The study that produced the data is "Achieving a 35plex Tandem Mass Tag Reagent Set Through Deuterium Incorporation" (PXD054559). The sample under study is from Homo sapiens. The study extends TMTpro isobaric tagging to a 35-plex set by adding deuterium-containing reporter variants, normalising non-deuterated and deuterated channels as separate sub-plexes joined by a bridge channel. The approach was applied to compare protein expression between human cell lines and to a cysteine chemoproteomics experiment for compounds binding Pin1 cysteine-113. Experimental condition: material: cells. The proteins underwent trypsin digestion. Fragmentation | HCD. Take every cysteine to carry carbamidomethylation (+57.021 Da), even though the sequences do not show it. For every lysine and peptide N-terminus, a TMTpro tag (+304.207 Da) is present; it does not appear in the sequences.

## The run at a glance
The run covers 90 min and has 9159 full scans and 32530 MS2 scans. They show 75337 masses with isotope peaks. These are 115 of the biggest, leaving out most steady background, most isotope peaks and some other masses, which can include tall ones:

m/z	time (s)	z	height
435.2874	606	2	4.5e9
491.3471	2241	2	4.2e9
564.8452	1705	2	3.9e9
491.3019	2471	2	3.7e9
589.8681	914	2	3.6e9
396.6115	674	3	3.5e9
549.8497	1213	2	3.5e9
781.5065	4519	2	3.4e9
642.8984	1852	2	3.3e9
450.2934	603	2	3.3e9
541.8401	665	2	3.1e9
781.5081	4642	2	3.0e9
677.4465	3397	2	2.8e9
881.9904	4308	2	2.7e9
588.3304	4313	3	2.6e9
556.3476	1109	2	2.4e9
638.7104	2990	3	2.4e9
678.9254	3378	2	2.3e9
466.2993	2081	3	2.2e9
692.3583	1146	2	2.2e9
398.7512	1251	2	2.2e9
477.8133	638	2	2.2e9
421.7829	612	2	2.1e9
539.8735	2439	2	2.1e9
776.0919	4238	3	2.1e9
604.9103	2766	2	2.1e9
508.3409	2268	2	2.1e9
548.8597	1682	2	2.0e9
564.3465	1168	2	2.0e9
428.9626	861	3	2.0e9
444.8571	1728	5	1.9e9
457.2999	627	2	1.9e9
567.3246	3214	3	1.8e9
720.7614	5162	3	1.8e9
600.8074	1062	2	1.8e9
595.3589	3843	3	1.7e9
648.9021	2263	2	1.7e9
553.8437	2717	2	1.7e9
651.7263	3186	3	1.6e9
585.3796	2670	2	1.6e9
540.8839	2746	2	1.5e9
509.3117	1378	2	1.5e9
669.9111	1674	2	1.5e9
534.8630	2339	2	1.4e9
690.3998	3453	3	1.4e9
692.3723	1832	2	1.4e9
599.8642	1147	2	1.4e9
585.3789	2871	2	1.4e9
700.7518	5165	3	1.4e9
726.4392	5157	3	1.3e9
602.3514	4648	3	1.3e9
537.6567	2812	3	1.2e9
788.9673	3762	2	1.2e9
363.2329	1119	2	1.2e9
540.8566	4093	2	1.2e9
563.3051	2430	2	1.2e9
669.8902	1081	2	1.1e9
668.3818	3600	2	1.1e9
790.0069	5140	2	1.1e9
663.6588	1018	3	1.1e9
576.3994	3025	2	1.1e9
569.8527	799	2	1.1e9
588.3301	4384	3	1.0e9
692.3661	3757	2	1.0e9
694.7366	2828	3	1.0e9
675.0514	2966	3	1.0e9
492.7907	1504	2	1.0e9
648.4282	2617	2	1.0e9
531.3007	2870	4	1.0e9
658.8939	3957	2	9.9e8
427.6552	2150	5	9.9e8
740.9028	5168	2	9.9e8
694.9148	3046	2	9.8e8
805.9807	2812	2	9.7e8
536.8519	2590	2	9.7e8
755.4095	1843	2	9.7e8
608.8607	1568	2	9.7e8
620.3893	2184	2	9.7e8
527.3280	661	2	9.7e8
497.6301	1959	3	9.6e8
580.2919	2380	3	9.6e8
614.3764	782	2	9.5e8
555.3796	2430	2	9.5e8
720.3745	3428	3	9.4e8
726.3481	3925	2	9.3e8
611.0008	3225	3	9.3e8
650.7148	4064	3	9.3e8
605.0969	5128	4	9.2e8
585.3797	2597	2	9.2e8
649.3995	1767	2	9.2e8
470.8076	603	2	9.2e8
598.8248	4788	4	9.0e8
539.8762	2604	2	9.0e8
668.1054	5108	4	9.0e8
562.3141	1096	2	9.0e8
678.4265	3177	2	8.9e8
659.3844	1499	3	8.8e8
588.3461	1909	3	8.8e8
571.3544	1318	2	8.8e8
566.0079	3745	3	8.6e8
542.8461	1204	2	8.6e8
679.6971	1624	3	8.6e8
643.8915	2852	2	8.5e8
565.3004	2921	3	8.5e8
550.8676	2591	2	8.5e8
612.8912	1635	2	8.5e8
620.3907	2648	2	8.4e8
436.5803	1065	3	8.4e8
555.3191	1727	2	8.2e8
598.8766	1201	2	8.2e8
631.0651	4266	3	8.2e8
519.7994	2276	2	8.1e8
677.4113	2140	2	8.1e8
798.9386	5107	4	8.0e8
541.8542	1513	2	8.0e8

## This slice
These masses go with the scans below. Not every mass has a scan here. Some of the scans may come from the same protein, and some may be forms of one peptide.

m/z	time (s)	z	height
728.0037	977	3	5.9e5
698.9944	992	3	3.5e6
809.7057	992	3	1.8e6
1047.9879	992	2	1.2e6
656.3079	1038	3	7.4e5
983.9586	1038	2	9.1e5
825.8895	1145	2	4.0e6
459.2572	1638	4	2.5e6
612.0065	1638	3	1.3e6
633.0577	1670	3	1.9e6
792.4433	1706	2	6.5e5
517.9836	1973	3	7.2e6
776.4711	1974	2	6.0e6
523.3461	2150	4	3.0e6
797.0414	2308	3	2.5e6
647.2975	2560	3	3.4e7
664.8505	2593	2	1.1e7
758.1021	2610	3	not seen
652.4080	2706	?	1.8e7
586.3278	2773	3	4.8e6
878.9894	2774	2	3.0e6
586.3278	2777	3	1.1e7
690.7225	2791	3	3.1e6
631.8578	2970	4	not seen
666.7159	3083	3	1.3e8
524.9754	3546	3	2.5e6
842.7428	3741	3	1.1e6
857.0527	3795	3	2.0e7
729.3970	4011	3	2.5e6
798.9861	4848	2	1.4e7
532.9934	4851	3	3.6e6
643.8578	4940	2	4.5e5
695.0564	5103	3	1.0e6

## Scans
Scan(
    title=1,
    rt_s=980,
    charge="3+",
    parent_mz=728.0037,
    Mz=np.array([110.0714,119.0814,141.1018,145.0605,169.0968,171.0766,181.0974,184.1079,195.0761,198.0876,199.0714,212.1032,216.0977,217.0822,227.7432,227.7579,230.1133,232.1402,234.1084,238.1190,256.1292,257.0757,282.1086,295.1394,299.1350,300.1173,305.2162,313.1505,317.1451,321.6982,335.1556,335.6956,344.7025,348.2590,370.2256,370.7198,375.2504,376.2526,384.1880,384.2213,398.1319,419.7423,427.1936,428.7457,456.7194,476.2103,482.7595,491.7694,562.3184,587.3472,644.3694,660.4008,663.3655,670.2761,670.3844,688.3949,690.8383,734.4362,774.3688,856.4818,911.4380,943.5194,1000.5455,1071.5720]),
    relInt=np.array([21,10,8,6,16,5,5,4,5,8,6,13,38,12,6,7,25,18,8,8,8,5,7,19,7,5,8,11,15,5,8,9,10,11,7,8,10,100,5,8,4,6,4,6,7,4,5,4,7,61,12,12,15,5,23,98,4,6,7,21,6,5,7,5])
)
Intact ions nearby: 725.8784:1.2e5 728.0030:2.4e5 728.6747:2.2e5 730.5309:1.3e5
Peak annotations:
y2 +QS: 234.1084
y3 +T: 335.1556
b1 +A: 376.2526
b3 +PN: 587.3472
b4 +T: 688.3949
b6 +PA: 856.4818
b7 +S: 943.5194
b8 +G: 1000.5455
b9 +A: 1071.5720
y2-H2O: 216.0977
y2-NH3: 217.0822
y3-H2O: 317.1451
b4-H2O: 670.3844
a1: 348.2590
a4: 660.4008
int(PA-CO): 141.1018
int(SG): 145.0605
int(PA): 169.0968
int(PN-CO): 184.1079
int(PN): 212.1032
int(QT): 230.1133
int(PAS-H2O): 238.1190
int(PAS): 256.1292
int(PNT-H2O): 295.1394
int(PNT): 313.1505
int(NTPA): 384.1880
intact tag: 305.2162
Shortlist: {"APNTPASGANGDGSMSQTQS": 0.90}
From: Protease 1 (P15636, Achromobacter lyticus), a common contaminant

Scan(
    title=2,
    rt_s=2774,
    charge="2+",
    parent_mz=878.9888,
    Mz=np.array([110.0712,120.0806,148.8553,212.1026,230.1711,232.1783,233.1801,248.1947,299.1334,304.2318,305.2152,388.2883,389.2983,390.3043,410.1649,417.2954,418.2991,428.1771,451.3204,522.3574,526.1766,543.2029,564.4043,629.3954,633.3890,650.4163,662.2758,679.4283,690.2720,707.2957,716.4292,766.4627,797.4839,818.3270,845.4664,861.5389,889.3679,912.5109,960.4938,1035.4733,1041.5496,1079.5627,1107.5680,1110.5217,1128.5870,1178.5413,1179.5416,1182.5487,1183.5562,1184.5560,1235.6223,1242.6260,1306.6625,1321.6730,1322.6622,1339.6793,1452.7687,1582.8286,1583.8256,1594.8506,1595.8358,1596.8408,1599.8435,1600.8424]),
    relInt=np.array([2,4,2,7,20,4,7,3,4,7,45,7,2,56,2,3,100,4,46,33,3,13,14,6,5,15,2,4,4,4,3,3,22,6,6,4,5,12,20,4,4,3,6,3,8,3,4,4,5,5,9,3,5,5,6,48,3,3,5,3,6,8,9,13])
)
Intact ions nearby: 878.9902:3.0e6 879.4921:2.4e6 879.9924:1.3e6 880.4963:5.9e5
Peak annotations:
y1 +K: 451.3204
y2 +A: 522.3574
y3 +Q: 650.4163
y4 +F: 797.4839
y5 +D: 912.5109
y6 +E: 1041.5496
y7 +S: 1128.5870
y8 +N: 1242.6260
y9 +P: 1339.6793
b1 +L: 418.2991
b3 +PN: 629.3954
b4 +S: 716.4292
b5 +E: 845.4664
b6 +D: 960.4938
b7 +F: 1107.5680
b8 +Q: 1235.6223
b9 +A: 1306.6625
y3-NH3: 633.3890
y9-H2O: 1321.6730
y9-NH3: 1322.6622
a1: 390.3043
a7: 1079.5627
int(PN): 212.1026
int(PNS): 299.1334
int(PNSE): 428.1771
int(PNSED): 543.2029
int(PNSEDF): 690.2720
Imm-F: 120.0806
intact tag: 305.2152
Shortlist: {"LPNSEDFQAK": 0.99}
From: UV radiation resistance-associated gene protein (UVRAG, Q9P2Y5)

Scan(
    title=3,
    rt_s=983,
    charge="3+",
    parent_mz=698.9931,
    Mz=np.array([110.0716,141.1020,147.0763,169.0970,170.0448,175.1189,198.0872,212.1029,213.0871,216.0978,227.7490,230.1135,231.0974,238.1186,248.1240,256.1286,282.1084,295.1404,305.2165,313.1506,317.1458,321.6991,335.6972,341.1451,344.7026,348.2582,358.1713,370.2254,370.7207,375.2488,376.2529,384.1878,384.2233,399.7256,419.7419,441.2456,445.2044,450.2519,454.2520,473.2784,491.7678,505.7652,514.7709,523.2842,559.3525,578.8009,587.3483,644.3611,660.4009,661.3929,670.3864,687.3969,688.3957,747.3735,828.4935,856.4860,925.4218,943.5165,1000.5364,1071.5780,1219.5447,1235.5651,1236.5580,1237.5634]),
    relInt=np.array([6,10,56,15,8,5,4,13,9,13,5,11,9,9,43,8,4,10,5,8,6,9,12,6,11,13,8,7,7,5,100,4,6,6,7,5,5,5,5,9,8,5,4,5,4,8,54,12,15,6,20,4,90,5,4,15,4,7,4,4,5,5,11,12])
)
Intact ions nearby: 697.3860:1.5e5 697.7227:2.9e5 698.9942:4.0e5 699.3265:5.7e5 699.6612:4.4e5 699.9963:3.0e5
Relative to scan 1, this peptide measures about 87.03 Da lighter. Shared peaks include that scan's b1, b3, b4, b6, b7, b8 and b9. Shifted by that mass: scan 1's y2 to 147.0763 (y1 here), y3 to 248.1240 (y2 here).
Peak annotations:
y1 +Q: 147.0763
y2 +T: 248.1240
b1 +A: 376.2529
b3 +PN: 587.3483
b4 +T: 688.3957
b6 +PA: 856.4860
b7 +S: 943.5165
b8 +G: 1000.5364
b9 +A: 1071.5780
y2-H2O: 230.1135
y2-NH3: 231.0974
y3-H2O: 358.1713
y4-H2O: 445.2044
b4-H2O: 670.3864
a1: 348.2582
a3: 559.3525
a4: 660.4009
a6: 828.4935
int(PA-CO): 141.1020
int(PA): 169.0970
int(NT-H2O): 198.0872
int(PN): 212.1029
int(NT): 216.0978
int(PAS-H2O): 238.1186
int(PAS): 256.1286
int(PNT-H2O): 295.1404
int(PNT): 313.1506
int(SQT): 317.1458
int(NTPA): 384.1878
intact tag: 305.2165
Shortlist: {"APNTPASGANGDGSMSQTQ": 0.99}
From: Protease 1 (P15636, Achromobacter lyticus), a common contaminant

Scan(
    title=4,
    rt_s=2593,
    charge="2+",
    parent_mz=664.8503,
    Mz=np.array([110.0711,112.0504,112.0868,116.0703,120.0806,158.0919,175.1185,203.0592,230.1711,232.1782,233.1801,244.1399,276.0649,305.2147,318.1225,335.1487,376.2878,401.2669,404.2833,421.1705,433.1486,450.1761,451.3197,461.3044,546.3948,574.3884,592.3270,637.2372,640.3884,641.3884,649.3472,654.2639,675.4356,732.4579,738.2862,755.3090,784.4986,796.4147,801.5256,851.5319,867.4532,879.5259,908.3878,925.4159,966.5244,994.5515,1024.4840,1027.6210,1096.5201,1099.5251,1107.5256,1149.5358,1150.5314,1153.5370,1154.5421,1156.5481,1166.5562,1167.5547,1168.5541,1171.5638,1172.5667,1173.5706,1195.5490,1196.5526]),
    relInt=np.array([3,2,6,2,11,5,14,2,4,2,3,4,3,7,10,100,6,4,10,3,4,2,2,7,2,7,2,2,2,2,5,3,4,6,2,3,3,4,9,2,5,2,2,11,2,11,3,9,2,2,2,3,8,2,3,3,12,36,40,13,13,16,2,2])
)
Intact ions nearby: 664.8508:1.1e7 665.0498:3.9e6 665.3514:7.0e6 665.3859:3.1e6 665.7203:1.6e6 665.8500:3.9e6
Peak annotations:
y1 +R: 175.1185
y2 +C: 335.1487
y3 +D: 450.1761
y5 +GF: 654.2639
y6 +T: 755.3090
y8 +GL: 925.4159
b1 +V: 404.2833
b2 +G: 461.3044
b3 +L: 574.3884
b4 +T: 675.4356
b5 +G: 732.4579
b6 +F: 879.5259
b7 +D: 994.5515
y1-NH3: 158.0919
y2-NH3: 318.1225
y3-NH3: 433.1486
y5-NH3: 637.2372
y6-NH3: 738.2862
y8-NH3: 908.3878
a1: 376.2878
a3: 546.3948
a6: 851.5319
int(DC): 276.0649
int(TGFD): 421.1705
Imm-R-NH3: 112.0868
Imm-F: 120.0806
intact tag: 305.2147
Shortlist: {"VGLTGFDCR": 0.99}
From: AN1-type zinc finger protein 5 (ZFAND5, O76080)
Probable second peptide in the scan: TADGFAVPEPPKR [z=3] - b3 592.3270, b4 649.3472, b5 796.4147, y4 801.5256, b6 867.4532, b7 966.5244, y6 1027.6210

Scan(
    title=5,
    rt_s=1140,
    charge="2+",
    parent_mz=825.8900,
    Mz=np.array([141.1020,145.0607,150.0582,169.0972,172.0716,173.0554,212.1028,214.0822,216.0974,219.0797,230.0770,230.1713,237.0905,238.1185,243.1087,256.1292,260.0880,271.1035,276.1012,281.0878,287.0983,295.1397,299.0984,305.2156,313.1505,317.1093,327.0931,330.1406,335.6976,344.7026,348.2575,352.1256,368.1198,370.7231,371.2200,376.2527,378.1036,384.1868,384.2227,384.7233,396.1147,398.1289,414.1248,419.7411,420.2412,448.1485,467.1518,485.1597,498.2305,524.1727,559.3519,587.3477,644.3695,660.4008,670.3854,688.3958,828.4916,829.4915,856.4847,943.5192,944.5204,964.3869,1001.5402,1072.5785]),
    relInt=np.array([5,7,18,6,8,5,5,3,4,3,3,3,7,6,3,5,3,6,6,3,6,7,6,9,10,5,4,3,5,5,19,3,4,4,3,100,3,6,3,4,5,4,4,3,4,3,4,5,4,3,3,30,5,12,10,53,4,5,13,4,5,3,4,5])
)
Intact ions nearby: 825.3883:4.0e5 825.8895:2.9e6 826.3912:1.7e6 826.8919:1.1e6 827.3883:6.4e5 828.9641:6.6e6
Against scan 3, this peptide measures about 444.19 Da lighter. Recurring here: that scan's b1, b3, b4, b6 and b7.
Peak annotations:
y1 +M: 150.0582
y2 +S: 237.0905
b1 +A: 376.2527
b3 +PN: 587.3477
b4 +T: 688.3958
b6 +PA: 856.4847
b7 +S: 943.5192
y2-H2O: 219.0797
y3-H2O: 276.1012
y5-H2O: 448.1485
b4-H2O: 670.3854
a1: 348.2575
a3: 559.3519
a4: 660.4008
a6: 828.4916
int(PA-CO): 141.1020
int(SG): 145.0607
int(PA): 169.0972
int(NG): 172.0716
int(GD): 173.0554
int(PN): 212.1028
int(NT): 216.0974
int(GDG): 230.0770
int(PAS-H2O): 238.1185
int(GAN): 243.1087
int(PAS): 256.1292
int(DGS): 260.0880
int(NGD): 287.0983
int(PNT-H2O): 295.1397
int(PNT): 313.1505
int(GDGS): 317.1093
int(SGAN): 330.1406
int(NTPA): 384.1868
int(PASGAN): 498.2305
intact tag: 305.2156
b7 M+1: 944.5204
Shortlist: {"APNTPASGANGDGSM": 0.99}
From: Protease 1 (P15636, Achromobacter lyticus), a common contaminant

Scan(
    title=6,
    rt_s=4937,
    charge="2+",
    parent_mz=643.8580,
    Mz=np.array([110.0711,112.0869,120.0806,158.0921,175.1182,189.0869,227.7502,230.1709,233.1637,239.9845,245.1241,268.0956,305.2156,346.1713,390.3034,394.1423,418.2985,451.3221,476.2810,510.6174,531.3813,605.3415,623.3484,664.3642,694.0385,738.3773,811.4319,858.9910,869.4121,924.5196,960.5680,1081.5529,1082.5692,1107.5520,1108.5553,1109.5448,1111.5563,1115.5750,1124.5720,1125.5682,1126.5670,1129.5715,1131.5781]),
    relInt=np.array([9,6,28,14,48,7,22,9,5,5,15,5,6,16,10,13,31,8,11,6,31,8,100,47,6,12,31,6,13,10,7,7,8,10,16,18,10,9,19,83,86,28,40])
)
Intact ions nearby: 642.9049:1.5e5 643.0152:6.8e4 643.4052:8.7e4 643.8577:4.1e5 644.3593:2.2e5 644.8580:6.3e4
Peak annotations:
y1 +R: 175.1182
y4 +LTS: 476.2810
y5 +F: 623.3484
y6 +D: 738.3773
y7 +M: 869.4121
b1 +L: 418.2985
b3 +MD: 664.3642
b4 +F: 811.4319
b5 +L: 924.5196
y1-NH3: 158.0921
y2-NH3: 245.1241
y3-NH3: 346.1713
y5-H2O: 605.3415
a1: 390.3034
int(TS): 189.0869
int(MDF): 394.1423
Imm-R-NH3: 112.0869
Imm-F: 120.0806
intact tag: 305.2156
Shortlist: {"LMDFLTSR": 0.99}
From: HMG domain-containing protein 3 (HMGXB3, Q12766)

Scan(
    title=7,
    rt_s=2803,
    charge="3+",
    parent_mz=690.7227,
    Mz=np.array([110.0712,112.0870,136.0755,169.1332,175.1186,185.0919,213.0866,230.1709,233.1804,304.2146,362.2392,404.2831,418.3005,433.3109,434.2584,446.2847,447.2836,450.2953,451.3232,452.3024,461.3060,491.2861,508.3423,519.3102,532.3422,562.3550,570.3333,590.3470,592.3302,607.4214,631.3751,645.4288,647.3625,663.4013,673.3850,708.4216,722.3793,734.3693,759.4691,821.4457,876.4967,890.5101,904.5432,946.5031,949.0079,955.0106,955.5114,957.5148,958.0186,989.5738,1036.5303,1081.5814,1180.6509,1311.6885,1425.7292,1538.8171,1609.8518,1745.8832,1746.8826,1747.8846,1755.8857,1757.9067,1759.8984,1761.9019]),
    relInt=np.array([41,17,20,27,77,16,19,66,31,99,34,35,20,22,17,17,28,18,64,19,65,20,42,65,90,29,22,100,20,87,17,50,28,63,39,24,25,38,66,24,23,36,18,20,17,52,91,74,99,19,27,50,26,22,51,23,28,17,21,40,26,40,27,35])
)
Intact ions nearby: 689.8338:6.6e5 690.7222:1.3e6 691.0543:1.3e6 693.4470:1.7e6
Peak annotations:
y1 +R: 175.1186
y2 +K: 607.4214
y2 2+: 304.2146
y6: 1081.5814
y7 +V: 1180.6509
y8 +M: 1311.6885
y9 +N: 1425.7292
y10 +I: 1538.8171
y11 +A: 1609.8518
b1 +G: 362.2392
b2 +V: 461.3060
b3 +A: 532.3422
b4 +I: 645.4288
b5 +N: 759.4691
b6 +M: 890.5101
b7 +V: 989.5738
a2: 433.3109
Imm-R-NH3: 112.0870
Shortlist: {"GVAINMVTEEDKR": 0.99}
From: Eukaryotic initiation factor 4A-I (EIF4A1, P60842)

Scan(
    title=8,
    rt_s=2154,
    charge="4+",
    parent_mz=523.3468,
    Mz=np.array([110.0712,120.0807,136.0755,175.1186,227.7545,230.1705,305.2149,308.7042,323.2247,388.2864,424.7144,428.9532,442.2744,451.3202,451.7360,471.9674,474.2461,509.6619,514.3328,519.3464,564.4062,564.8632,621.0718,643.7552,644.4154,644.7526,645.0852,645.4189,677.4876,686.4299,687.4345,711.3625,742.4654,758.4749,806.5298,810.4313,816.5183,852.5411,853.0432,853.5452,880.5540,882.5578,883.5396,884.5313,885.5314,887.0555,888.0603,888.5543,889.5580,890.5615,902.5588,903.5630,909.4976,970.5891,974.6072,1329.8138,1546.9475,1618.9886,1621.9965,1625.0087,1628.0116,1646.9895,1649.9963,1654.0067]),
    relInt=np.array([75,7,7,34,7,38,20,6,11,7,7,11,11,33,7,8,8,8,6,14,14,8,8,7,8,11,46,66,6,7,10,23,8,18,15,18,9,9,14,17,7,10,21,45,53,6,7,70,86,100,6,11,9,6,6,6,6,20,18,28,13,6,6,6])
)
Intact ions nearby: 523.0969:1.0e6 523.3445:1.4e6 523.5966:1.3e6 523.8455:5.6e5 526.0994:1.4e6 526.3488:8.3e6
Peak annotations:
y1 +K: 451.3202
y2 +L: 564.4062
y3 +L: 677.4876
y4 +E: 806.5298
b3 3+ +KKD: 428.9532
b4 3+ +E: 471.9674
b5 3+ +L: 509.6619
intact tag: 305.2149
Shortlist: {"KKDELLK": 0.90}
From: tRNA (guanosine(18)-2'-O)-methyltransferase TARBP1 (TARBP1, Q13395)

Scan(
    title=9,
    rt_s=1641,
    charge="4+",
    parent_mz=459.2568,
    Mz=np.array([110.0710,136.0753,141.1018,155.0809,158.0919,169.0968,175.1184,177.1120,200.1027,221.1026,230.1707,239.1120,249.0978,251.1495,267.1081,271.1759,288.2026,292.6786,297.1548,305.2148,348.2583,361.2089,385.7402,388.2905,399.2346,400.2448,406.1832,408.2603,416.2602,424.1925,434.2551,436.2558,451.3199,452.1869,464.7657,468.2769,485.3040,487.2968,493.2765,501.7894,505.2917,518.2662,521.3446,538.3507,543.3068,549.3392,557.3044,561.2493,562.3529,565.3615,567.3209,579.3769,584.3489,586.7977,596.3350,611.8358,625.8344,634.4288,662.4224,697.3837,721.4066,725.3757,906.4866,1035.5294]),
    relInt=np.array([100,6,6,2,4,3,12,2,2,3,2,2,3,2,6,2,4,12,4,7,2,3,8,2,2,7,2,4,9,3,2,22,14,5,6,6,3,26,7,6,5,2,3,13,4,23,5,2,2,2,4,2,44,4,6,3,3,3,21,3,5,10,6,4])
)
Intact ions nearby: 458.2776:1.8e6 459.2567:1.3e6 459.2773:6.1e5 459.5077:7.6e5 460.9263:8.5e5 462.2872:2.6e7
Peak annotations:
y1 +R: 175.1184
y2 +L: 288.2026
y3 +Q: 416.2602
y4 +A: 487.2968
y5 +P: 584.3489
y5 2+: 292.6786
y6 +H: 721.4066
y6 2+: 361.2089
y8 +GQ: 906.4866
y9 +E: 1035.5294
y9 2+: 518.2662
y10 2+ +H: 586.7977
b1 +M: 436.2558
b2 +L: 549.3392
b3 +L: 662.4224
b4 2+ +H: 400.2448
b5 2+ +E: 464.7657
b6 2+ +G: 493.2765
b7 2+ +Q: 557.3044
b8 2+ +H: 625.8344
y1-NH3: 158.0919
y2-NH3: 271.1759
y3-NH3: 399.2346
y5-NH3: 567.3209
a1: 408.2603
a2: 521.3446
a3: 634.4288
int(PA-CO): 141.1018
int(PA): 169.0968
int(AQ): 200.1027
int(HE-CO): 239.1120
int(HE-H2O): 249.0978
int(LH): 251.1495
int(HE): 267.1081
int(PAQ): 297.1548
int(HEGQ): 452.1869
Imm-H: 110.0710
intact tag: 305.2148
Shortlist: {"MLLHEGQHPAQLR": 0.99}
From: Pyrroline-5-carboxylate reductase 3 (PYCR3, Q53H96)

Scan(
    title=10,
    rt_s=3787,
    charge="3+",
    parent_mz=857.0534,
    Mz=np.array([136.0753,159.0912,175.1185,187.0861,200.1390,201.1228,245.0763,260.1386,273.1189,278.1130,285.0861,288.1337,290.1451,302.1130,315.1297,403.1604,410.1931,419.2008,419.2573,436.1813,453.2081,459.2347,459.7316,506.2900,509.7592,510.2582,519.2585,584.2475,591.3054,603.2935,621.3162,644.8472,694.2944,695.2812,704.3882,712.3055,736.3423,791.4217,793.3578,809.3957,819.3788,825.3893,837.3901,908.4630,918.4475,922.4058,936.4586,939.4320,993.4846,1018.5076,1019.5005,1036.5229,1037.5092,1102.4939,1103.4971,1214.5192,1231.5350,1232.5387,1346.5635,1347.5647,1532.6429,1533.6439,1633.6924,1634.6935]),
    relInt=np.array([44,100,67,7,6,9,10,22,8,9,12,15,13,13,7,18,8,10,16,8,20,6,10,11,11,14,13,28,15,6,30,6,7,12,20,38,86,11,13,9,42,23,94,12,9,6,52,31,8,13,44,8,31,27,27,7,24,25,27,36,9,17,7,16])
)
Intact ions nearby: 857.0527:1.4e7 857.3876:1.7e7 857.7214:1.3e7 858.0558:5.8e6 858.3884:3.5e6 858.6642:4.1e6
Peak annotations:
y1 +R: 175.1185
y2 +D: 290.1451
y3 +Y: 453.2081
y4 +M: 584.2475
y5 +Q: 712.3055
y6 +I: 825.3893
y7 +N: 939.4320
y8 +Y: 1102.4939
y9 +E: 1231.5350
y10 +D: 1346.5635
y11 +W: 1532.6429
y12 +T: 1633.6924
b1 +N: 419.2573
b2 +S: 506.2900
b3 +D: 621.3162
b4 +D: 736.3423
b5 +T: 837.3901
b6 +V: 936.4586
b7 +T: 1037.5092
y2-NH3: 273.1189
y3-NH3: 436.1813
y5-H2O: 694.2944
y5-NH3: 695.2812
y7-NH3: 922.4058
y9-NH3: 1214.5192
b5-H2O: 819.3788
b6-H2O: 918.4475
b7-H2O: 1019.5005
a5: 809.3957
a6: 908.4630
int(TV): 201.1228
int(DE): 245.0763
int(TW-CO): 260.1386
int(YN): 278.1130
int(TW): 288.1337
int(WD): 302.1130
int(TWD): 403.1604
int(YNIQ): 519.2585
Imm-Y: 136.0753
Imm-W: 159.0912
y8 M+1: 1103.4971
y9 M+1: 1232.5387
y10 M+1: 1347.5647
y11 M+1: 1533.6439
Shortlist: {"NSDDTVTWDEYNIQMYDR": 0.99}
From: Reticulocalbin-2 (RCN2, Q14257)

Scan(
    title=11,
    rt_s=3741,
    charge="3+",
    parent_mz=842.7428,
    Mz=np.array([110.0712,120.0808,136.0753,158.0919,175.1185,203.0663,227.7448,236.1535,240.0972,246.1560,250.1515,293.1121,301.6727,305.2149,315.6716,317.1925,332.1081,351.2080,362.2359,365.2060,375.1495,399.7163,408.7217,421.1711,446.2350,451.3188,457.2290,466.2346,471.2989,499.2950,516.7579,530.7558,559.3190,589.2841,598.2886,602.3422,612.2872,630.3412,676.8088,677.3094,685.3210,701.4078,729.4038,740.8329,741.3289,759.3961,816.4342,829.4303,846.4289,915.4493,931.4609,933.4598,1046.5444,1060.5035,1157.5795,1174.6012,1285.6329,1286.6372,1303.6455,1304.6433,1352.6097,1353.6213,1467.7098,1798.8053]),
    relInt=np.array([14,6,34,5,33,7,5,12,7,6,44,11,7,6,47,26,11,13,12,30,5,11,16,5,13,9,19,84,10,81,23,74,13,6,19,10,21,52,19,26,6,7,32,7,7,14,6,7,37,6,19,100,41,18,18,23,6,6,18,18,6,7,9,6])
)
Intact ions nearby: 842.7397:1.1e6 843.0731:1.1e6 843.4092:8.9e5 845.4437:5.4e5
Peak annotations:
y1 +R: 175.1185
y2 +A: 246.1560
y3 +A: 317.1925
y4 +E: 446.2350
y5 +L: 559.3190
y7 +EA: 759.3961
y8 +S: 846.4289
y9 +S: 933.4598
y10 +L: 1046.5444
y11 +Q: 1174.6012
y12 +E: 1303.6455
b1 +G: 362.2359
b2 +H: 499.2950
b2 2+: 250.1515
b3 2+ +M: 315.6716
b4 +V: 729.4038
b4 2+: 365.2060
b5 +S: 816.4342
b5 2+: 408.7217
b6 +D: 931.4609
b6 2+: 466.2346
b7 +E: 1060.5035
b7 2+: 530.7558
b8 2+ +Y: 612.2872
b9 +E: 1352.6097
b9 2+: 676.8088
b10 2+ +Q: 740.8329
y1-NH3: 158.0919
y9-H2O: 915.4493
y11-NH3: 1157.5795
y12-H2O: 1285.6329
b5-H2O 2+: 399.7163
b6-H2O 2+: 457.2290
a2: 471.2989
a3: 602.3422
a4: 701.4078
int(SD): 203.0663
int(EY): 293.1121
int(SDE): 332.1081
int(SSEA): 375.1495
int(YEQ): 421.1711
Imm-H: 110.0712
Imm-Y: 136.0753
intact tag: 305.2149
b9 2+ M+1: 677.3094
b10 2+ M+1: 741.3289
y12-H2O M+1: 1286.6372
y12 M+1: 1304.6433
b9 M+1: 1353.6213
Shortlist: {"GHMVSDEYEQLSSEALEAAR": 0.99}
From: Large ribosomal subunit protein uL16 (RPL10, P27635) (or a close relative)

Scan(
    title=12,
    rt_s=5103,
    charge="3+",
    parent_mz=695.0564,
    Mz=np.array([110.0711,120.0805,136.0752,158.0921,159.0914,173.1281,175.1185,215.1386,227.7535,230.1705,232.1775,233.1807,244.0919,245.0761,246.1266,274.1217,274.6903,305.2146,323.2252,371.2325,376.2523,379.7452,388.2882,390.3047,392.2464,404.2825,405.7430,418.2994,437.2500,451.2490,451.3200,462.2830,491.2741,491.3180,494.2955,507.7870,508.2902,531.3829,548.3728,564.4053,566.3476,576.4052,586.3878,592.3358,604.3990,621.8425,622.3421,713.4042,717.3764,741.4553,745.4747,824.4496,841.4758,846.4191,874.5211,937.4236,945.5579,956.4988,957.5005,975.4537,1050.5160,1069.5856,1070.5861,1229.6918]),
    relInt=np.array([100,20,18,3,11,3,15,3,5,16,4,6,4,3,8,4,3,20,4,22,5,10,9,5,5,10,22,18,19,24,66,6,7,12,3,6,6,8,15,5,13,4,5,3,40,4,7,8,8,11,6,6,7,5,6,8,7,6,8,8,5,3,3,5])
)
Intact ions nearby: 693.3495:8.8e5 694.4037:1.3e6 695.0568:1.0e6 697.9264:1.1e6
Peak annotations:
y1 +K: 451.3200
y2 +D: 566.3476
y4 +QF: 841.4758
y5 +D: 956.4988
y6 +L: 1069.5856
b1 +V: 404.2825
b2 +S: 491.3180
b3 +L: 604.3990
b4 +H: 741.4553
b4 2+: 371.2325
b5 2+ +C: 451.2490
b6 2+ +L: 507.7870
b8 2+ +LD: 621.8425
y4-NH3: 824.4496
b3-H2O: 586.3878
a3: 576.4052
int(DQ): 244.0919
int(CL-CO): 246.1266
int(CL): 274.1217
Imm-H: 110.0711
Imm-F: 120.0805
intact tag: 305.2146
b6 2+ M+1: 508.2902
y6 M+1: 1070.5861
Shortlist: {"VSLHCLLDQFDK": 0.99}
From: Protein DENND6A (DENND6A, Q8IWF6)

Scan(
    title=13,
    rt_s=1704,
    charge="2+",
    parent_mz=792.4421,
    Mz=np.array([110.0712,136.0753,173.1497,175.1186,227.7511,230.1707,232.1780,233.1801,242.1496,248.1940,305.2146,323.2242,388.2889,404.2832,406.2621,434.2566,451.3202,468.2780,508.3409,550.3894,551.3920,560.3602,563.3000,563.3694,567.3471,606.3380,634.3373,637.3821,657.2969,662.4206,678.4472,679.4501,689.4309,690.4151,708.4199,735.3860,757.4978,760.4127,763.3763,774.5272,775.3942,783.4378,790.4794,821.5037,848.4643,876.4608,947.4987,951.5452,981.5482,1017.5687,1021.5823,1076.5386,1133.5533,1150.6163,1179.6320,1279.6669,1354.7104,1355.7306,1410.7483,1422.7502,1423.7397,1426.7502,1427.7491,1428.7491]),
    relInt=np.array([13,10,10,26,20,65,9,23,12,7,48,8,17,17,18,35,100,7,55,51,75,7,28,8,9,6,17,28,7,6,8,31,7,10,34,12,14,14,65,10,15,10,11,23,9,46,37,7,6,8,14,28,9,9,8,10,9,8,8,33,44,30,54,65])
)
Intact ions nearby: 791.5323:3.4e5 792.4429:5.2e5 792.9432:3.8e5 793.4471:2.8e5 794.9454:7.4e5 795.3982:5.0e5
Peak annotations:
y1 +K: 451.3202
y2 +G: 508.3409
y3 +E: 637.3821
y4 +A: 708.4199
y5 +L: 821.5037
y7 +AE: 1021.5823
y8 +E: 1150.6163
b1 +E: 434.2566
b2 +E: 563.3000
b3 +A: 634.3373
b4 +E: 763.3763
b5 +L: 876.4608
b6 +A: 947.4987
b7 +E: 1076.5386
b8 +G: 1133.5533
y4-H2O: 690.4151
a1: 406.2621
a3: 606.3380
a4: 735.3860
a5: 848.4643
p-H2O 2+: 783.4378
intact tag: 305.2146
Shortlist: {"EEAELAEGK": 0.99}
From: Histone-lysine N-methyltransferase SETD1A (SETD1A, O15047)

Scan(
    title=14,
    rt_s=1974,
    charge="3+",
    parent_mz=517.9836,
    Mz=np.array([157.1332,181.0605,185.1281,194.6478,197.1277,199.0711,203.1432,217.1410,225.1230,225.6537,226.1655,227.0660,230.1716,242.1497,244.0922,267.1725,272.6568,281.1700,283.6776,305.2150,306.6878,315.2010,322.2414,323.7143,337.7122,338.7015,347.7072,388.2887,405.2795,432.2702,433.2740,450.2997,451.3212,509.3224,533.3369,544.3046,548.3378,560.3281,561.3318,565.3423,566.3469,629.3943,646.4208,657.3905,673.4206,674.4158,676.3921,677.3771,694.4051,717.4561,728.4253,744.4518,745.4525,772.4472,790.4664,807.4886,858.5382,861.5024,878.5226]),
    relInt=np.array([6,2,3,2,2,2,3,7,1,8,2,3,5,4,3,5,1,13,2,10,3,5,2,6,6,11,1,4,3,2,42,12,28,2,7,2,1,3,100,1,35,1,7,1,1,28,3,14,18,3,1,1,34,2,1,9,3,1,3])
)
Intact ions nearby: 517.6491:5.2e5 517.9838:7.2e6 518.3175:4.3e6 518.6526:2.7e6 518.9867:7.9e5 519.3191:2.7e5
Peak annotations:
y1 +K: 451.3212
y1 2+: 226.1655
y2 +D: 566.3469
y2 2+: 283.6776
y3 +Q: 694.4051
y3 2+: 347.7072
y4 +L: 807.4886
y5 +A: 878.5226
b1 +Q: 433.2740
b2 +Q: 561.3318
b3 +I: 674.4158
b4 +A: 745.4525
b5 +L: 858.5382
y2-H2O: 548.3378
y3-H2O: 676.3921
y3-NH3: 677.3771
y3-H2O 2+: 338.7015
y4-NH3: 790.4664
y5-NH3: 861.5024
b2-NH3: 544.3046
b3-NH3: 657.3905
b4-NH3: 728.4253
a1: 405.2795
a2: 533.3369
a3: 646.4208
a4: 717.4561
int(IA-CO): 157.1332
int(IA): 185.1281
int(QI): 242.1497
int(QD): 244.0922
intact tag: 305.2150
Shortlist: {"QQIALQDK": 0.99}
From: UV radiation resistance-associated gene protein (UVRAG, Q9P2Y5)

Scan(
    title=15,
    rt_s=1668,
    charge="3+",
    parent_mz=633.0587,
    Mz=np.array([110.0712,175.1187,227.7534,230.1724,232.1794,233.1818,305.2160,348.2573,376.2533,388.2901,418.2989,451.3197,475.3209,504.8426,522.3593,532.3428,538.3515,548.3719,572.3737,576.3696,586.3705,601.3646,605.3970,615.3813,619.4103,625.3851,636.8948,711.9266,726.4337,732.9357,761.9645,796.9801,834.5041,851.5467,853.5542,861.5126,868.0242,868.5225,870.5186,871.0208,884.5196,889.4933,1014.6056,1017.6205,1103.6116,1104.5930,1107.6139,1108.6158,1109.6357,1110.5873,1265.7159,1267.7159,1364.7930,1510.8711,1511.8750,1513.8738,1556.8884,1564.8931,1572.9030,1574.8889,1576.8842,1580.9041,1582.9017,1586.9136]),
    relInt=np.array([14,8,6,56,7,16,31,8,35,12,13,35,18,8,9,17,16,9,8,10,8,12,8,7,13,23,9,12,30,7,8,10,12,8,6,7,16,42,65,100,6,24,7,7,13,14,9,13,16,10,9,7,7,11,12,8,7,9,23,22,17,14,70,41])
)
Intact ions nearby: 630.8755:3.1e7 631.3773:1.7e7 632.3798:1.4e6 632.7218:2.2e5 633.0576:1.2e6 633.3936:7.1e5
Peak annotations:
y1 +K: 451.3197
y2 +S: 538.3515
y3 +S: 625.3851
y4 +T: 726.4337
y5 +Y: 889.4933
y7 2+ +TK: 711.9266
b1 +A: 376.2533
b2 +V: 475.3209
b3 +T: 576.3696
b4 2+ +K: 504.8426
b5 2+ +Y: 586.3705
b6 2+ +T: 636.8948
a1: 348.2573
a3: 548.3719
intact tag: 305.2160
Shortlist: {"AVTKYTSSK": 0.99}
From: Histone H2B type 1-D (H2BC5, P58876) (or a close relative)

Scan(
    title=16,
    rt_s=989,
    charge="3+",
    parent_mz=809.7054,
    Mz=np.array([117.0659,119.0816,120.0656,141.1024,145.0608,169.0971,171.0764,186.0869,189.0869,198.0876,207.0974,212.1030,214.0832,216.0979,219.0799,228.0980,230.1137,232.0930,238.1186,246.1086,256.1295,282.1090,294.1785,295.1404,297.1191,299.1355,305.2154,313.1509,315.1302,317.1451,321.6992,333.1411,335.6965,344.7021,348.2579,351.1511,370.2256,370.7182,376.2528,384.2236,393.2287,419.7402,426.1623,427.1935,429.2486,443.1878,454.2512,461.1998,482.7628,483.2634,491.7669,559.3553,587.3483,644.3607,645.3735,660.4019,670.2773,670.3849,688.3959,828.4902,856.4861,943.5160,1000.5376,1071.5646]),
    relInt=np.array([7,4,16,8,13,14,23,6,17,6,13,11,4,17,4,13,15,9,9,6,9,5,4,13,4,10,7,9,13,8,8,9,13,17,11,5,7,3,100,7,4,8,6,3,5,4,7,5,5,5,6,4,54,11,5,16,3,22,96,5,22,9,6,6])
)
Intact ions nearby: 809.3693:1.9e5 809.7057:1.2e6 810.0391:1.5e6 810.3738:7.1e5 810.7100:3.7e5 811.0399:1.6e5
Against scan 1, this peptide measures about 245.11 Da heavier. The peaks in common include scan 1's b1, b3, b4, b6, b7 and b8.
Peak annotations:
y1 +T: 120.0656
y2 +S: 207.0974
y4 +SG: 351.1511
b1 +A: 376.2528
b3 +PN: 587.3483
b4 +T: 688.3959
b6 +PA: 856.4861
b7 +S: 943.5160
b8 +G: 1000.5376
y2-H2O: 189.0869
y3-H2O: 246.1086
y4-H2O: 333.1411
y5-H2O: 461.1998
b4-H2O: 670.3849
a1: 348.2579
a3: 559.3553
a4: 660.4019
a6: 828.4902
int(SG-CO): 117.0659
int(PA-CO): 141.1024
int(SG): 145.0608
int(PA): 169.0971
int(AN): 186.0869
int(NT-H2O): 198.0876
int(PN): 212.1030
int(SGS-H2O): 214.0832
int(NT): 216.0979
int(SM): 219.0799
int(QT): 230.1137
int(SGS): 232.0930
int(PAS-H2O): 238.1186
int(PAS): 256.1295
int(PNT-H2O): 295.1404
int(SQT-H2O): 299.1355
int(PNT): 313.1509
int(SQT): 317.1451
intact tag: 305.2154
Shortlist: {"APNTPASGANGDGSMSQTQSGST": 0.90}
From: Protease 1 (P15636, Achromobacter lyticus), a common contaminant

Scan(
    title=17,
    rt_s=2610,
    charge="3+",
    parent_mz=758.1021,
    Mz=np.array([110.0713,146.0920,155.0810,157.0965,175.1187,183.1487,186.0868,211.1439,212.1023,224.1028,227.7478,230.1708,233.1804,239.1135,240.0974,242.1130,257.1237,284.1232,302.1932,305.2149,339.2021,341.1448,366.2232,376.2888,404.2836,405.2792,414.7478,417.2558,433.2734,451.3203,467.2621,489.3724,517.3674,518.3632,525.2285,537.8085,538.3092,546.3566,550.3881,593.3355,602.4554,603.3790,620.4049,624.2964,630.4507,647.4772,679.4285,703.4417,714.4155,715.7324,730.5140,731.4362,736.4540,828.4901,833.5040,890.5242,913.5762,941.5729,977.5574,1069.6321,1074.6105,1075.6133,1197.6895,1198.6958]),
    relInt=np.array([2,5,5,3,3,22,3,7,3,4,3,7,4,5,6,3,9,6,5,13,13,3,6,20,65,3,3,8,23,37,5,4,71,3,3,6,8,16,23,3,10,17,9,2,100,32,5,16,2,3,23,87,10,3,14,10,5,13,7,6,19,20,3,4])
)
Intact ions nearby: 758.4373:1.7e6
Peak annotations:
y1 +K: 451.3203
y2 +V: 550.3881
y3 +E: 679.4285
y4 +G: 736.4540
y5 +P: 833.5040
y5 2+: 417.2558
y6 +G: 890.5242
y7 +S: 977.5574
y8 +P: 1074.6105
y8 2+: 537.8085
b1 +Q: 433.2734
b2 +L: 546.3566
b3 +G: 603.3790
b4 +Q: 731.4362
b5 +P: 828.4901
b6 +I: 941.5729
b7 +Q: 1069.6321
b8 +Q: 1197.6895
b4-NH3: 714.4155
a1: 405.2792
a2: 518.3632
a4: 703.4417
a6: 913.5762
int(GPG): 212.1023
int(PSG-H2O): 224.1028
int(PSG): 242.1130
int(PGE): 284.1232
int(QPI): 339.2021
int(GPGE): 341.1448
int(QPIQ): 467.2621
int(PSGPGE): 525.2285
intact tag: 305.2149
y8 2+ M+1: 538.3092
y8 M+1: 1075.6133
b8 M+1: 1198.6958
Shortlist: {"QLGQPIQQPSGPGEVK as its M+1 isotope": 0.99}
From: HMG domain-containing protein 3 (HMGXB3, Q12766)

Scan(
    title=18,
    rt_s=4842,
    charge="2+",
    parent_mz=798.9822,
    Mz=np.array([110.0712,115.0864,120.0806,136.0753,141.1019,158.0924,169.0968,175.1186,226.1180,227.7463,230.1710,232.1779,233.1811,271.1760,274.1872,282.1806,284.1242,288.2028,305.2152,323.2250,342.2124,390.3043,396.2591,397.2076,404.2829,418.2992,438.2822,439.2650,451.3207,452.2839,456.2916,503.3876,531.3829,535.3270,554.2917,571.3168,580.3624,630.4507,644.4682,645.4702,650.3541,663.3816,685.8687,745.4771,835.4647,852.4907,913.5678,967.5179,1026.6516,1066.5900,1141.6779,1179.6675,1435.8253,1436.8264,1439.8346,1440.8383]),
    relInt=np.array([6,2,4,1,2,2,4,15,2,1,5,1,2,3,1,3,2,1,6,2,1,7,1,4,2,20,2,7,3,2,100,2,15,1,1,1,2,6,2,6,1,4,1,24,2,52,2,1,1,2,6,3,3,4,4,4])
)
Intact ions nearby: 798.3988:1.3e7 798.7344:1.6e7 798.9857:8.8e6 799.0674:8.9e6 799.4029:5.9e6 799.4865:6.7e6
Peak annotations:
y1 +R: 175.1186
y2 +L: 288.2028
y4 +PA: 456.2916
y5 +D: 571.3168
y8 +PAL: 852.4907
y9 +D: 967.5179
y10 +V: 1066.5900
y11 +I: 1179.6675
b1 +L: 418.2992
b2 +I: 531.3829
b3 +V: 630.4507
b4 +D: 745.4771
b6 +PA: 913.5678
b7 +L: 1026.6516
b8 +D: 1141.6779
y1-NH3: 158.0924
y2-NH3: 271.1760
y3-NH3: 342.2124
y4-H2O: 438.2822
y4-NH3: 439.2650
y5-NH3: 554.2917
y8-NH3: 835.4647
a1: 390.3043
a2: 503.3876
int(PA-CO): 141.1019
int(PA): 169.0968
int(PAL): 282.1806
int(DPA): 284.1242
int(DPAL): 397.2076
intact tag: 305.2152
Shortlist: {"LIVDPALDPALR": 0.99}
From: Histone-lysine N-methyltransferase SETD1A (SETD1A, O15047)

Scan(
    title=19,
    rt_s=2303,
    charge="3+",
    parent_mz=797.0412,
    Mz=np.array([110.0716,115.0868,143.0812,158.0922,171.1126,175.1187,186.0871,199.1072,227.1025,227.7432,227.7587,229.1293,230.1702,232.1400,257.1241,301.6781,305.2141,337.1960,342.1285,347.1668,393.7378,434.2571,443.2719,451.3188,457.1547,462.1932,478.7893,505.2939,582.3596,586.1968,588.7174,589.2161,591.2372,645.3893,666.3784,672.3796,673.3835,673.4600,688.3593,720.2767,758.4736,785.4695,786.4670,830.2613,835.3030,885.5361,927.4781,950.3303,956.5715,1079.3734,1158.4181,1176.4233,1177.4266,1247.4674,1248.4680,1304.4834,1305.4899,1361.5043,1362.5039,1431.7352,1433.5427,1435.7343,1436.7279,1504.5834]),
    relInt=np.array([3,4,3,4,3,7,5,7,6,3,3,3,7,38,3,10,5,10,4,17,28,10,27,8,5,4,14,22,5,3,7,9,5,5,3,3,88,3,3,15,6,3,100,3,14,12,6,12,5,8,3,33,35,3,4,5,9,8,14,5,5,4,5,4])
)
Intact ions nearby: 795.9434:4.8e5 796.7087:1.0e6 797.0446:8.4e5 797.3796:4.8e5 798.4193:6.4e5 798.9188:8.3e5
Peak annotations:
y1 +R: 175.1187
y2 +G: 232.1400
y3 +D: 347.1668
y4 +D: 462.1932
y5 +E: 591.2372
y6 +E: 720.2767
y7 +D: 835.3030
y8 +D: 950.3303
y9 +E: 1079.3734
y10 +P: 1176.4233
y10 2+: 588.7174
y11 +A: 1247.4674
y12 +G: 1304.4834
y13 +G: 1361.5043
b1 +E: 434.2571
b2 +A: 505.2939
b4 +PA: 673.3835
b5 +L: 786.4670
b6 +V: 885.5361
b7 +A: 956.5715
y1-NH3: 158.0922
y10-H2O: 1158.4181
a4: 645.3893
a5: 758.4736
int(AA-CO): 115.0868
int(AA): 143.0812
int(VA): 171.1126
int(AGG): 186.0871
int(PE-CO): 199.1072
int(PE): 227.1025
int(AAGG): 257.1241
int(PED): 342.1285
int(PEDD): 457.1547
int(PEDDE): 586.1968
intact tag: 305.2141
y10 2+ M+1: 589.2161
y10 M+1: 1177.4266
y11 M+1: 1248.4680
y12 M+1: 1305.4899
y13 M+1: 1362.5039
Shortlist: {"EAPALVAAGGAPEDDEEDDGR as its M+1 isotope": 0.99}
From: Protein DENND6A (DENND6A, Q8IWF6)

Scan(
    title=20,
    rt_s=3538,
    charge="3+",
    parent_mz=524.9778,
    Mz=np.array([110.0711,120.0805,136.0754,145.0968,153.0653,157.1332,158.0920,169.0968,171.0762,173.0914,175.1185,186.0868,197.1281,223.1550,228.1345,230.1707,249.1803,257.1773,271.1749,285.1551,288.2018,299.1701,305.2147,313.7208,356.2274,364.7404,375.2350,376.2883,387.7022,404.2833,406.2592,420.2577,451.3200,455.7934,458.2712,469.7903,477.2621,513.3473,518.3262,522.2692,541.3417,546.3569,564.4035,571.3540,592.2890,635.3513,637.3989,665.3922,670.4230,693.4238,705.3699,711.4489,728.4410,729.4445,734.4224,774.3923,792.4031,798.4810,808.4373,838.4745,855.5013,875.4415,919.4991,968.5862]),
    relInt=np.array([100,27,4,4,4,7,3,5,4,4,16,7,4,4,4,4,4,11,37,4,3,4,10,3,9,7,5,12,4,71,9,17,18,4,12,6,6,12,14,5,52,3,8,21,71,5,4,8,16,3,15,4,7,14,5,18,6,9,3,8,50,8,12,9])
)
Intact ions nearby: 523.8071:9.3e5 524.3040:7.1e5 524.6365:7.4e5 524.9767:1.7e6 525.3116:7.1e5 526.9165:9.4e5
Peak annotations:
y1 +R: 175.1185
y2 +I: 288.2018
y3 +S: 375.2350
y4 +M(ox): 522.2692
y5 +I: 635.3513
y6 +V: 734.4224
y8 +GQ: 919.4991
b1 +V: 404.2833
b2 +H: 541.3417
b2 2+: 271.1749
b4 +IG: 711.4489
b4 2+: 356.2274
b5 2+ +Q: 420.2577
b6 2+ +V: 469.7903
y1-NH3: 158.0920
y4-CH4SO: 458.2712
y5-CH4SO: 571.3540
y6-CH4SO: 670.4230
y7-CH4SO: 798.4810
y8-CH4SO: 855.5013
y9-CH4SO: 968.5862
a1: 376.2883
a2: 513.3473
int(GQ): 186.0868
int(QV): 228.1345
int(GQV): 285.1551
int(IGQ): 299.1701
Imm-H: 110.0711
intact tag: 305.2147
Shortlist: {"VHIGQVIM(ox)SIR": 0.99}
From: Large ribosomal subunit protein uL16 (RPL10, P27635) (or a close relative)

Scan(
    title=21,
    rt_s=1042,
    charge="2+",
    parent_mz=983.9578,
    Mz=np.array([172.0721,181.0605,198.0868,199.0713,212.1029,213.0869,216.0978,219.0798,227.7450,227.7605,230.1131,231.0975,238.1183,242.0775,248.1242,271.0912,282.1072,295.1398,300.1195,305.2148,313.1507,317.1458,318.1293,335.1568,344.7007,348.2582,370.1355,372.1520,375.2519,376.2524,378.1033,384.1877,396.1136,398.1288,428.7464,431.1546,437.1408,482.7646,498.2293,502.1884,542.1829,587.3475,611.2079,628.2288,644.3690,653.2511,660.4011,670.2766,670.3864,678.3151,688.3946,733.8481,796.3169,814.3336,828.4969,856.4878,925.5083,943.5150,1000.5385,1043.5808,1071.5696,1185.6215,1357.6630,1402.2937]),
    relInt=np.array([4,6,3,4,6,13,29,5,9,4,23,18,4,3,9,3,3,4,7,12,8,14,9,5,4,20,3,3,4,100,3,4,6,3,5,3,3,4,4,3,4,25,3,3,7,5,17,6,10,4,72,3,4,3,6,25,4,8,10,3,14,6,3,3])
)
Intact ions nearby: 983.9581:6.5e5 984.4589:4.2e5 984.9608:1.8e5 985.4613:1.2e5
Against scan 3, this peptide measures about 128.06 Da lighter. The peaks in common include scan 3's b1, b3, b4, b6, b7, b8 and b9.
Peak annotations:
y2 +QT: 248.1242
y3 +S: 335.1568
b1 +A: 376.2524
b3 +PN: 587.3475
b4 +T: 688.3946
b6 +PA: 856.4878
b7 +S: 943.5150
b8 +G: 1000.5385
b9 +A: 1071.5696
b10 +N: 1185.6215
b12 +GD: 1357.6630
y2-H2O: 230.1131
y2-NH3: 231.0975
y3-H2O: 317.1458
y3-NH3: 318.1293
b4-H2O: 670.3864
b7-H2O: 925.5083
a1: 348.2582
a4: 660.4011
a9: 1043.5808
int(NG): 172.0721
int(NT-H2O): 198.0868
int(PN): 212.1029
int(NT): 216.0978
int(SM): 219.0798
int(PNT-H2O): 295.1398
int(PNT): 313.1507
int(NTPA): 384.1877
int(PASGAN): 498.2293
intact tag: 305.2148
Shortlist: {"APNTPASGANGDGSMSQT": 0.99}
From: Protease 1 (P15636, Achromobacter lyticus), a common contaminant

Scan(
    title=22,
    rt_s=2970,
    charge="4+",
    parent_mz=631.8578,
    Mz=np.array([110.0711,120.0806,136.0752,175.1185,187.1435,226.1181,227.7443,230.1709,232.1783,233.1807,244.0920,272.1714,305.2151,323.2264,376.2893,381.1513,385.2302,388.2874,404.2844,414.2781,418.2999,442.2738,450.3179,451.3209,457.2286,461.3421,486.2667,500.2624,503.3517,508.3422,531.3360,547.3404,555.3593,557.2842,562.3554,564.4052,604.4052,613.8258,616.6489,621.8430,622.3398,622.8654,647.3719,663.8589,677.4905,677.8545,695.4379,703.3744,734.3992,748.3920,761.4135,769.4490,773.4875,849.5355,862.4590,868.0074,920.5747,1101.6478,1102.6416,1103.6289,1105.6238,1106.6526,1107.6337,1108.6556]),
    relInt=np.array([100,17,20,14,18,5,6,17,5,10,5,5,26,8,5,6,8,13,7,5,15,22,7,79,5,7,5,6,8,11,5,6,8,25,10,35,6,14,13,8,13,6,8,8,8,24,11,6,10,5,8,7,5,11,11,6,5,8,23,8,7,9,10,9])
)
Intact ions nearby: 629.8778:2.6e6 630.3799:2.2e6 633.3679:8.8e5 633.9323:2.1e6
Peak annotations:
y1 +K: 451.3209
y2 +L: 564.4052
y3 +I: 677.4905
y5 +GD: 849.5355
y6 +A: 920.5747
b1 +V: 404.2844
b3 +NE: 647.3719
b4 +N: 761.4135
b5 +T: 862.4590
b6 2+ +H: 500.2624
b7 2+ +N: 557.2842
b8 2+ +L: 613.8258
b9 2+ +Q: 677.8545
b10 2+ +I: 734.3992
b14 3+: 616.6489
a1: 376.2893
int(NE): 244.0920
int(HAGD): 381.1513
Imm-H: 110.0711
intact tag: 305.2151
Shortlist: {"VNENTHNLQIHAGDILK": 0.99}
From: Archaemetzincin-2 (AMZ2, Q86W34)

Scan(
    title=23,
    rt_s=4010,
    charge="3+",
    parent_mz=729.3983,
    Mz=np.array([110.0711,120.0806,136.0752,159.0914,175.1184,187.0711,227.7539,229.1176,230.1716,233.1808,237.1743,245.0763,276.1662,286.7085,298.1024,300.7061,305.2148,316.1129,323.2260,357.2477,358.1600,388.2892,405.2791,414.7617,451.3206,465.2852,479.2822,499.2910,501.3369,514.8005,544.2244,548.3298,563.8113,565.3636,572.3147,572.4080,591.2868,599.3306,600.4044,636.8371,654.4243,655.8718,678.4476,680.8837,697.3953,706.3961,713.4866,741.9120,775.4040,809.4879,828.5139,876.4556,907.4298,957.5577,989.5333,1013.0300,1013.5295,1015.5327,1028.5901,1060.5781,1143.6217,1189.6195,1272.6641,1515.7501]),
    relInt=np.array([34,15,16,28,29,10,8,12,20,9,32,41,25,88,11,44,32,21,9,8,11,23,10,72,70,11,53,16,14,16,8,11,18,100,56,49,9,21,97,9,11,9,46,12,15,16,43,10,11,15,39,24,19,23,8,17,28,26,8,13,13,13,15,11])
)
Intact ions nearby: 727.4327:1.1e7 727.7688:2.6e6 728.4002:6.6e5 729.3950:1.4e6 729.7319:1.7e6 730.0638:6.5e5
Peak annotations:
y1 +R: 175.1184
y2 +T: 276.1662
y4 +WE: 591.2868
y6 +AI: 775.4040
y7 +T: 876.4556
y8 +I: 989.5333
y9 +A: 1060.5781
y10 +E: 1189.6195
y14: 1515.7501
b7 2+: 499.2910
b8 2+ +E: 563.8113
b9 2+ +A: 599.3306
b10 2+ +I: 655.8718
b11 2+ +T: 706.3961
b12 2+ +A: 741.9120
b3-NH3: 654.4243
b11-H2O 2+: 697.3953
Imm-W: 159.0914
intact tag: 305.2148
Shortlist: {"RPLPGGDEAITAIWETR": 0.99}
From: Uridine diphosphate glucose pyrophosphatase NUDT22 (NUDT22, Q9BRQ3)

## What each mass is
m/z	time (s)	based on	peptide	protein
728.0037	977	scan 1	APNTPASGANGDGSMSQTQS	Protease 1 (P15636) of Achromobacter lyticus, a contaminant
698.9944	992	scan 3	APNTPASGANGDGSMSQTQ	Protease 1 (P15636) of Achromobacter lyticus, a contaminant
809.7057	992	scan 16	APNTPASGANGDGSMSQTQSGST	Protease 1 (P15636) of Achromobacter lyticus, a contaminant
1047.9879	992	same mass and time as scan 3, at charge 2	APNTPASGANGDGSMSQTQ	Protease 1 (P15636) of Achromobacter lyticus, a contaminant
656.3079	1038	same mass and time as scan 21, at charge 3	APNTPASGANGDGSMSQT	Protease 1 (P15636) of Achromobacter lyticus, a contaminant
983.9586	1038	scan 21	APNTPASGANGDGSMSQT	Protease 1 (P15636) of Achromobacter lyticus, a contaminant
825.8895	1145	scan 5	APNTPASGANGDGSM	Protease 1 (P15636) of Achromobacter lyticus, a contaminant
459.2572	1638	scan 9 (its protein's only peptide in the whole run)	MLLHEGQHPAQLR	PYCR3 (rests on one peptide)
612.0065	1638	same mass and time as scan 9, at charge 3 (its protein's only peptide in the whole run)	MLLHEGQHPAQLR	PYCR3 (rests on one peptide)
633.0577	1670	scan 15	AVTKYTSSK	H2BC5 (or a close relative)
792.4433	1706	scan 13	EEAELAEGK	SETD1A
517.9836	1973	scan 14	QQIALQDK	UVRAG
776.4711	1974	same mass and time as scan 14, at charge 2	QQIALQDK	UVRAG
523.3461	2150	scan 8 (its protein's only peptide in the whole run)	KKDELLK	TARBP1 (rests on one peptide)
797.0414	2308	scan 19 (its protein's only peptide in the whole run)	EAPALVAAGGAPEDDEEDDGR as its M+1 isotope	DENND6A (rests on one peptide)
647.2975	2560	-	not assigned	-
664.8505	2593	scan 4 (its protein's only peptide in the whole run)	VGLTGFDCR	ZFAND5 (rests on one peptide)
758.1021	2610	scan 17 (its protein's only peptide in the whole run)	QLGQPIQQPSGPGEVK as its M+1 isotope	HMGXB3 (rests on one peptide)
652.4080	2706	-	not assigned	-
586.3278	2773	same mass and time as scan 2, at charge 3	LPNSEDFQAK	UVRAG
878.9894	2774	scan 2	LPNSEDFQAK	UVRAG
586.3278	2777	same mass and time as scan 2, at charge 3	LPNSEDFQAK	UVRAG
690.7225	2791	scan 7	GVAINMVTEEDKR	EIF4A1
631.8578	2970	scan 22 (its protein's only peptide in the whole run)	VNENTHNLQIHAGDILK	AMZ2 (rests on one peptide)
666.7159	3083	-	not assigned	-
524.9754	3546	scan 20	VHIGQVIM(ox)SIR	RPL10 (or a close relative)
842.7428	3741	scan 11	GHMVSDEYEQLSSEALEAAR	RPL10 (or a close relative)
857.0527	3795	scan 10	NSDDTVTWDEYNIQMYDR	RCN2
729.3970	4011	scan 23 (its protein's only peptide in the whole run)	RPLPGGDEAITAIWETR	NUDT22 (rests on one peptide)
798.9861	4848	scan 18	LIVDPALDPALR	SETD1A
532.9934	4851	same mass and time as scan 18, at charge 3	LIVDPALDPALR	SETD1A
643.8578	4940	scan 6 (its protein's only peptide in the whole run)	LMDFLTSR	HMGXB3 (rests on one peptide)
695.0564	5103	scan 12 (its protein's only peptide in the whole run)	VSLHCLLDQFDK	DENND6A (rests on one peptide)

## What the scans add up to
- Scans 1, 3, 5, 16 and 21: 5 peptides of Protease 1 (P15636, Achromobacter lyticus), a common contaminant. These scans cover residues 287-309 of its 653 residues.
- Scans 2 and 14: 2 peptides of UV radiation resistance-associated gene protein (UVRAG, Q9P2Y5). These scans cover residues 268-275 and 346-355 of its 699 residues.
- Scans 6 and 17: 2 peptides of HMG domain-containing protein 3 (HMGXB3, Q12766). These scans cover residues 563-578 and 1234-1241 of its 1292 residues.
- Scans 11 and 20: 2 peptides of Large ribosomal subunit protein uL16 (RPL10, P27635). These scans cover residues 50-69 and 129-139 of its 214 residues. Each could also come from a close relative.
- Scans 12 and 19: 2 peptides of Protein DENND6A (DENND6A, Q8IWF6). These scans cover residues 28-48 and 126-137 of its 608 residues.
- Scans 13 and 18: 2 peptides of Histone-lysine N-methyltransferase SETD1A (SETD1A, O15047). These scans cover residues 22-33 and 775-783 of its 1707 residues.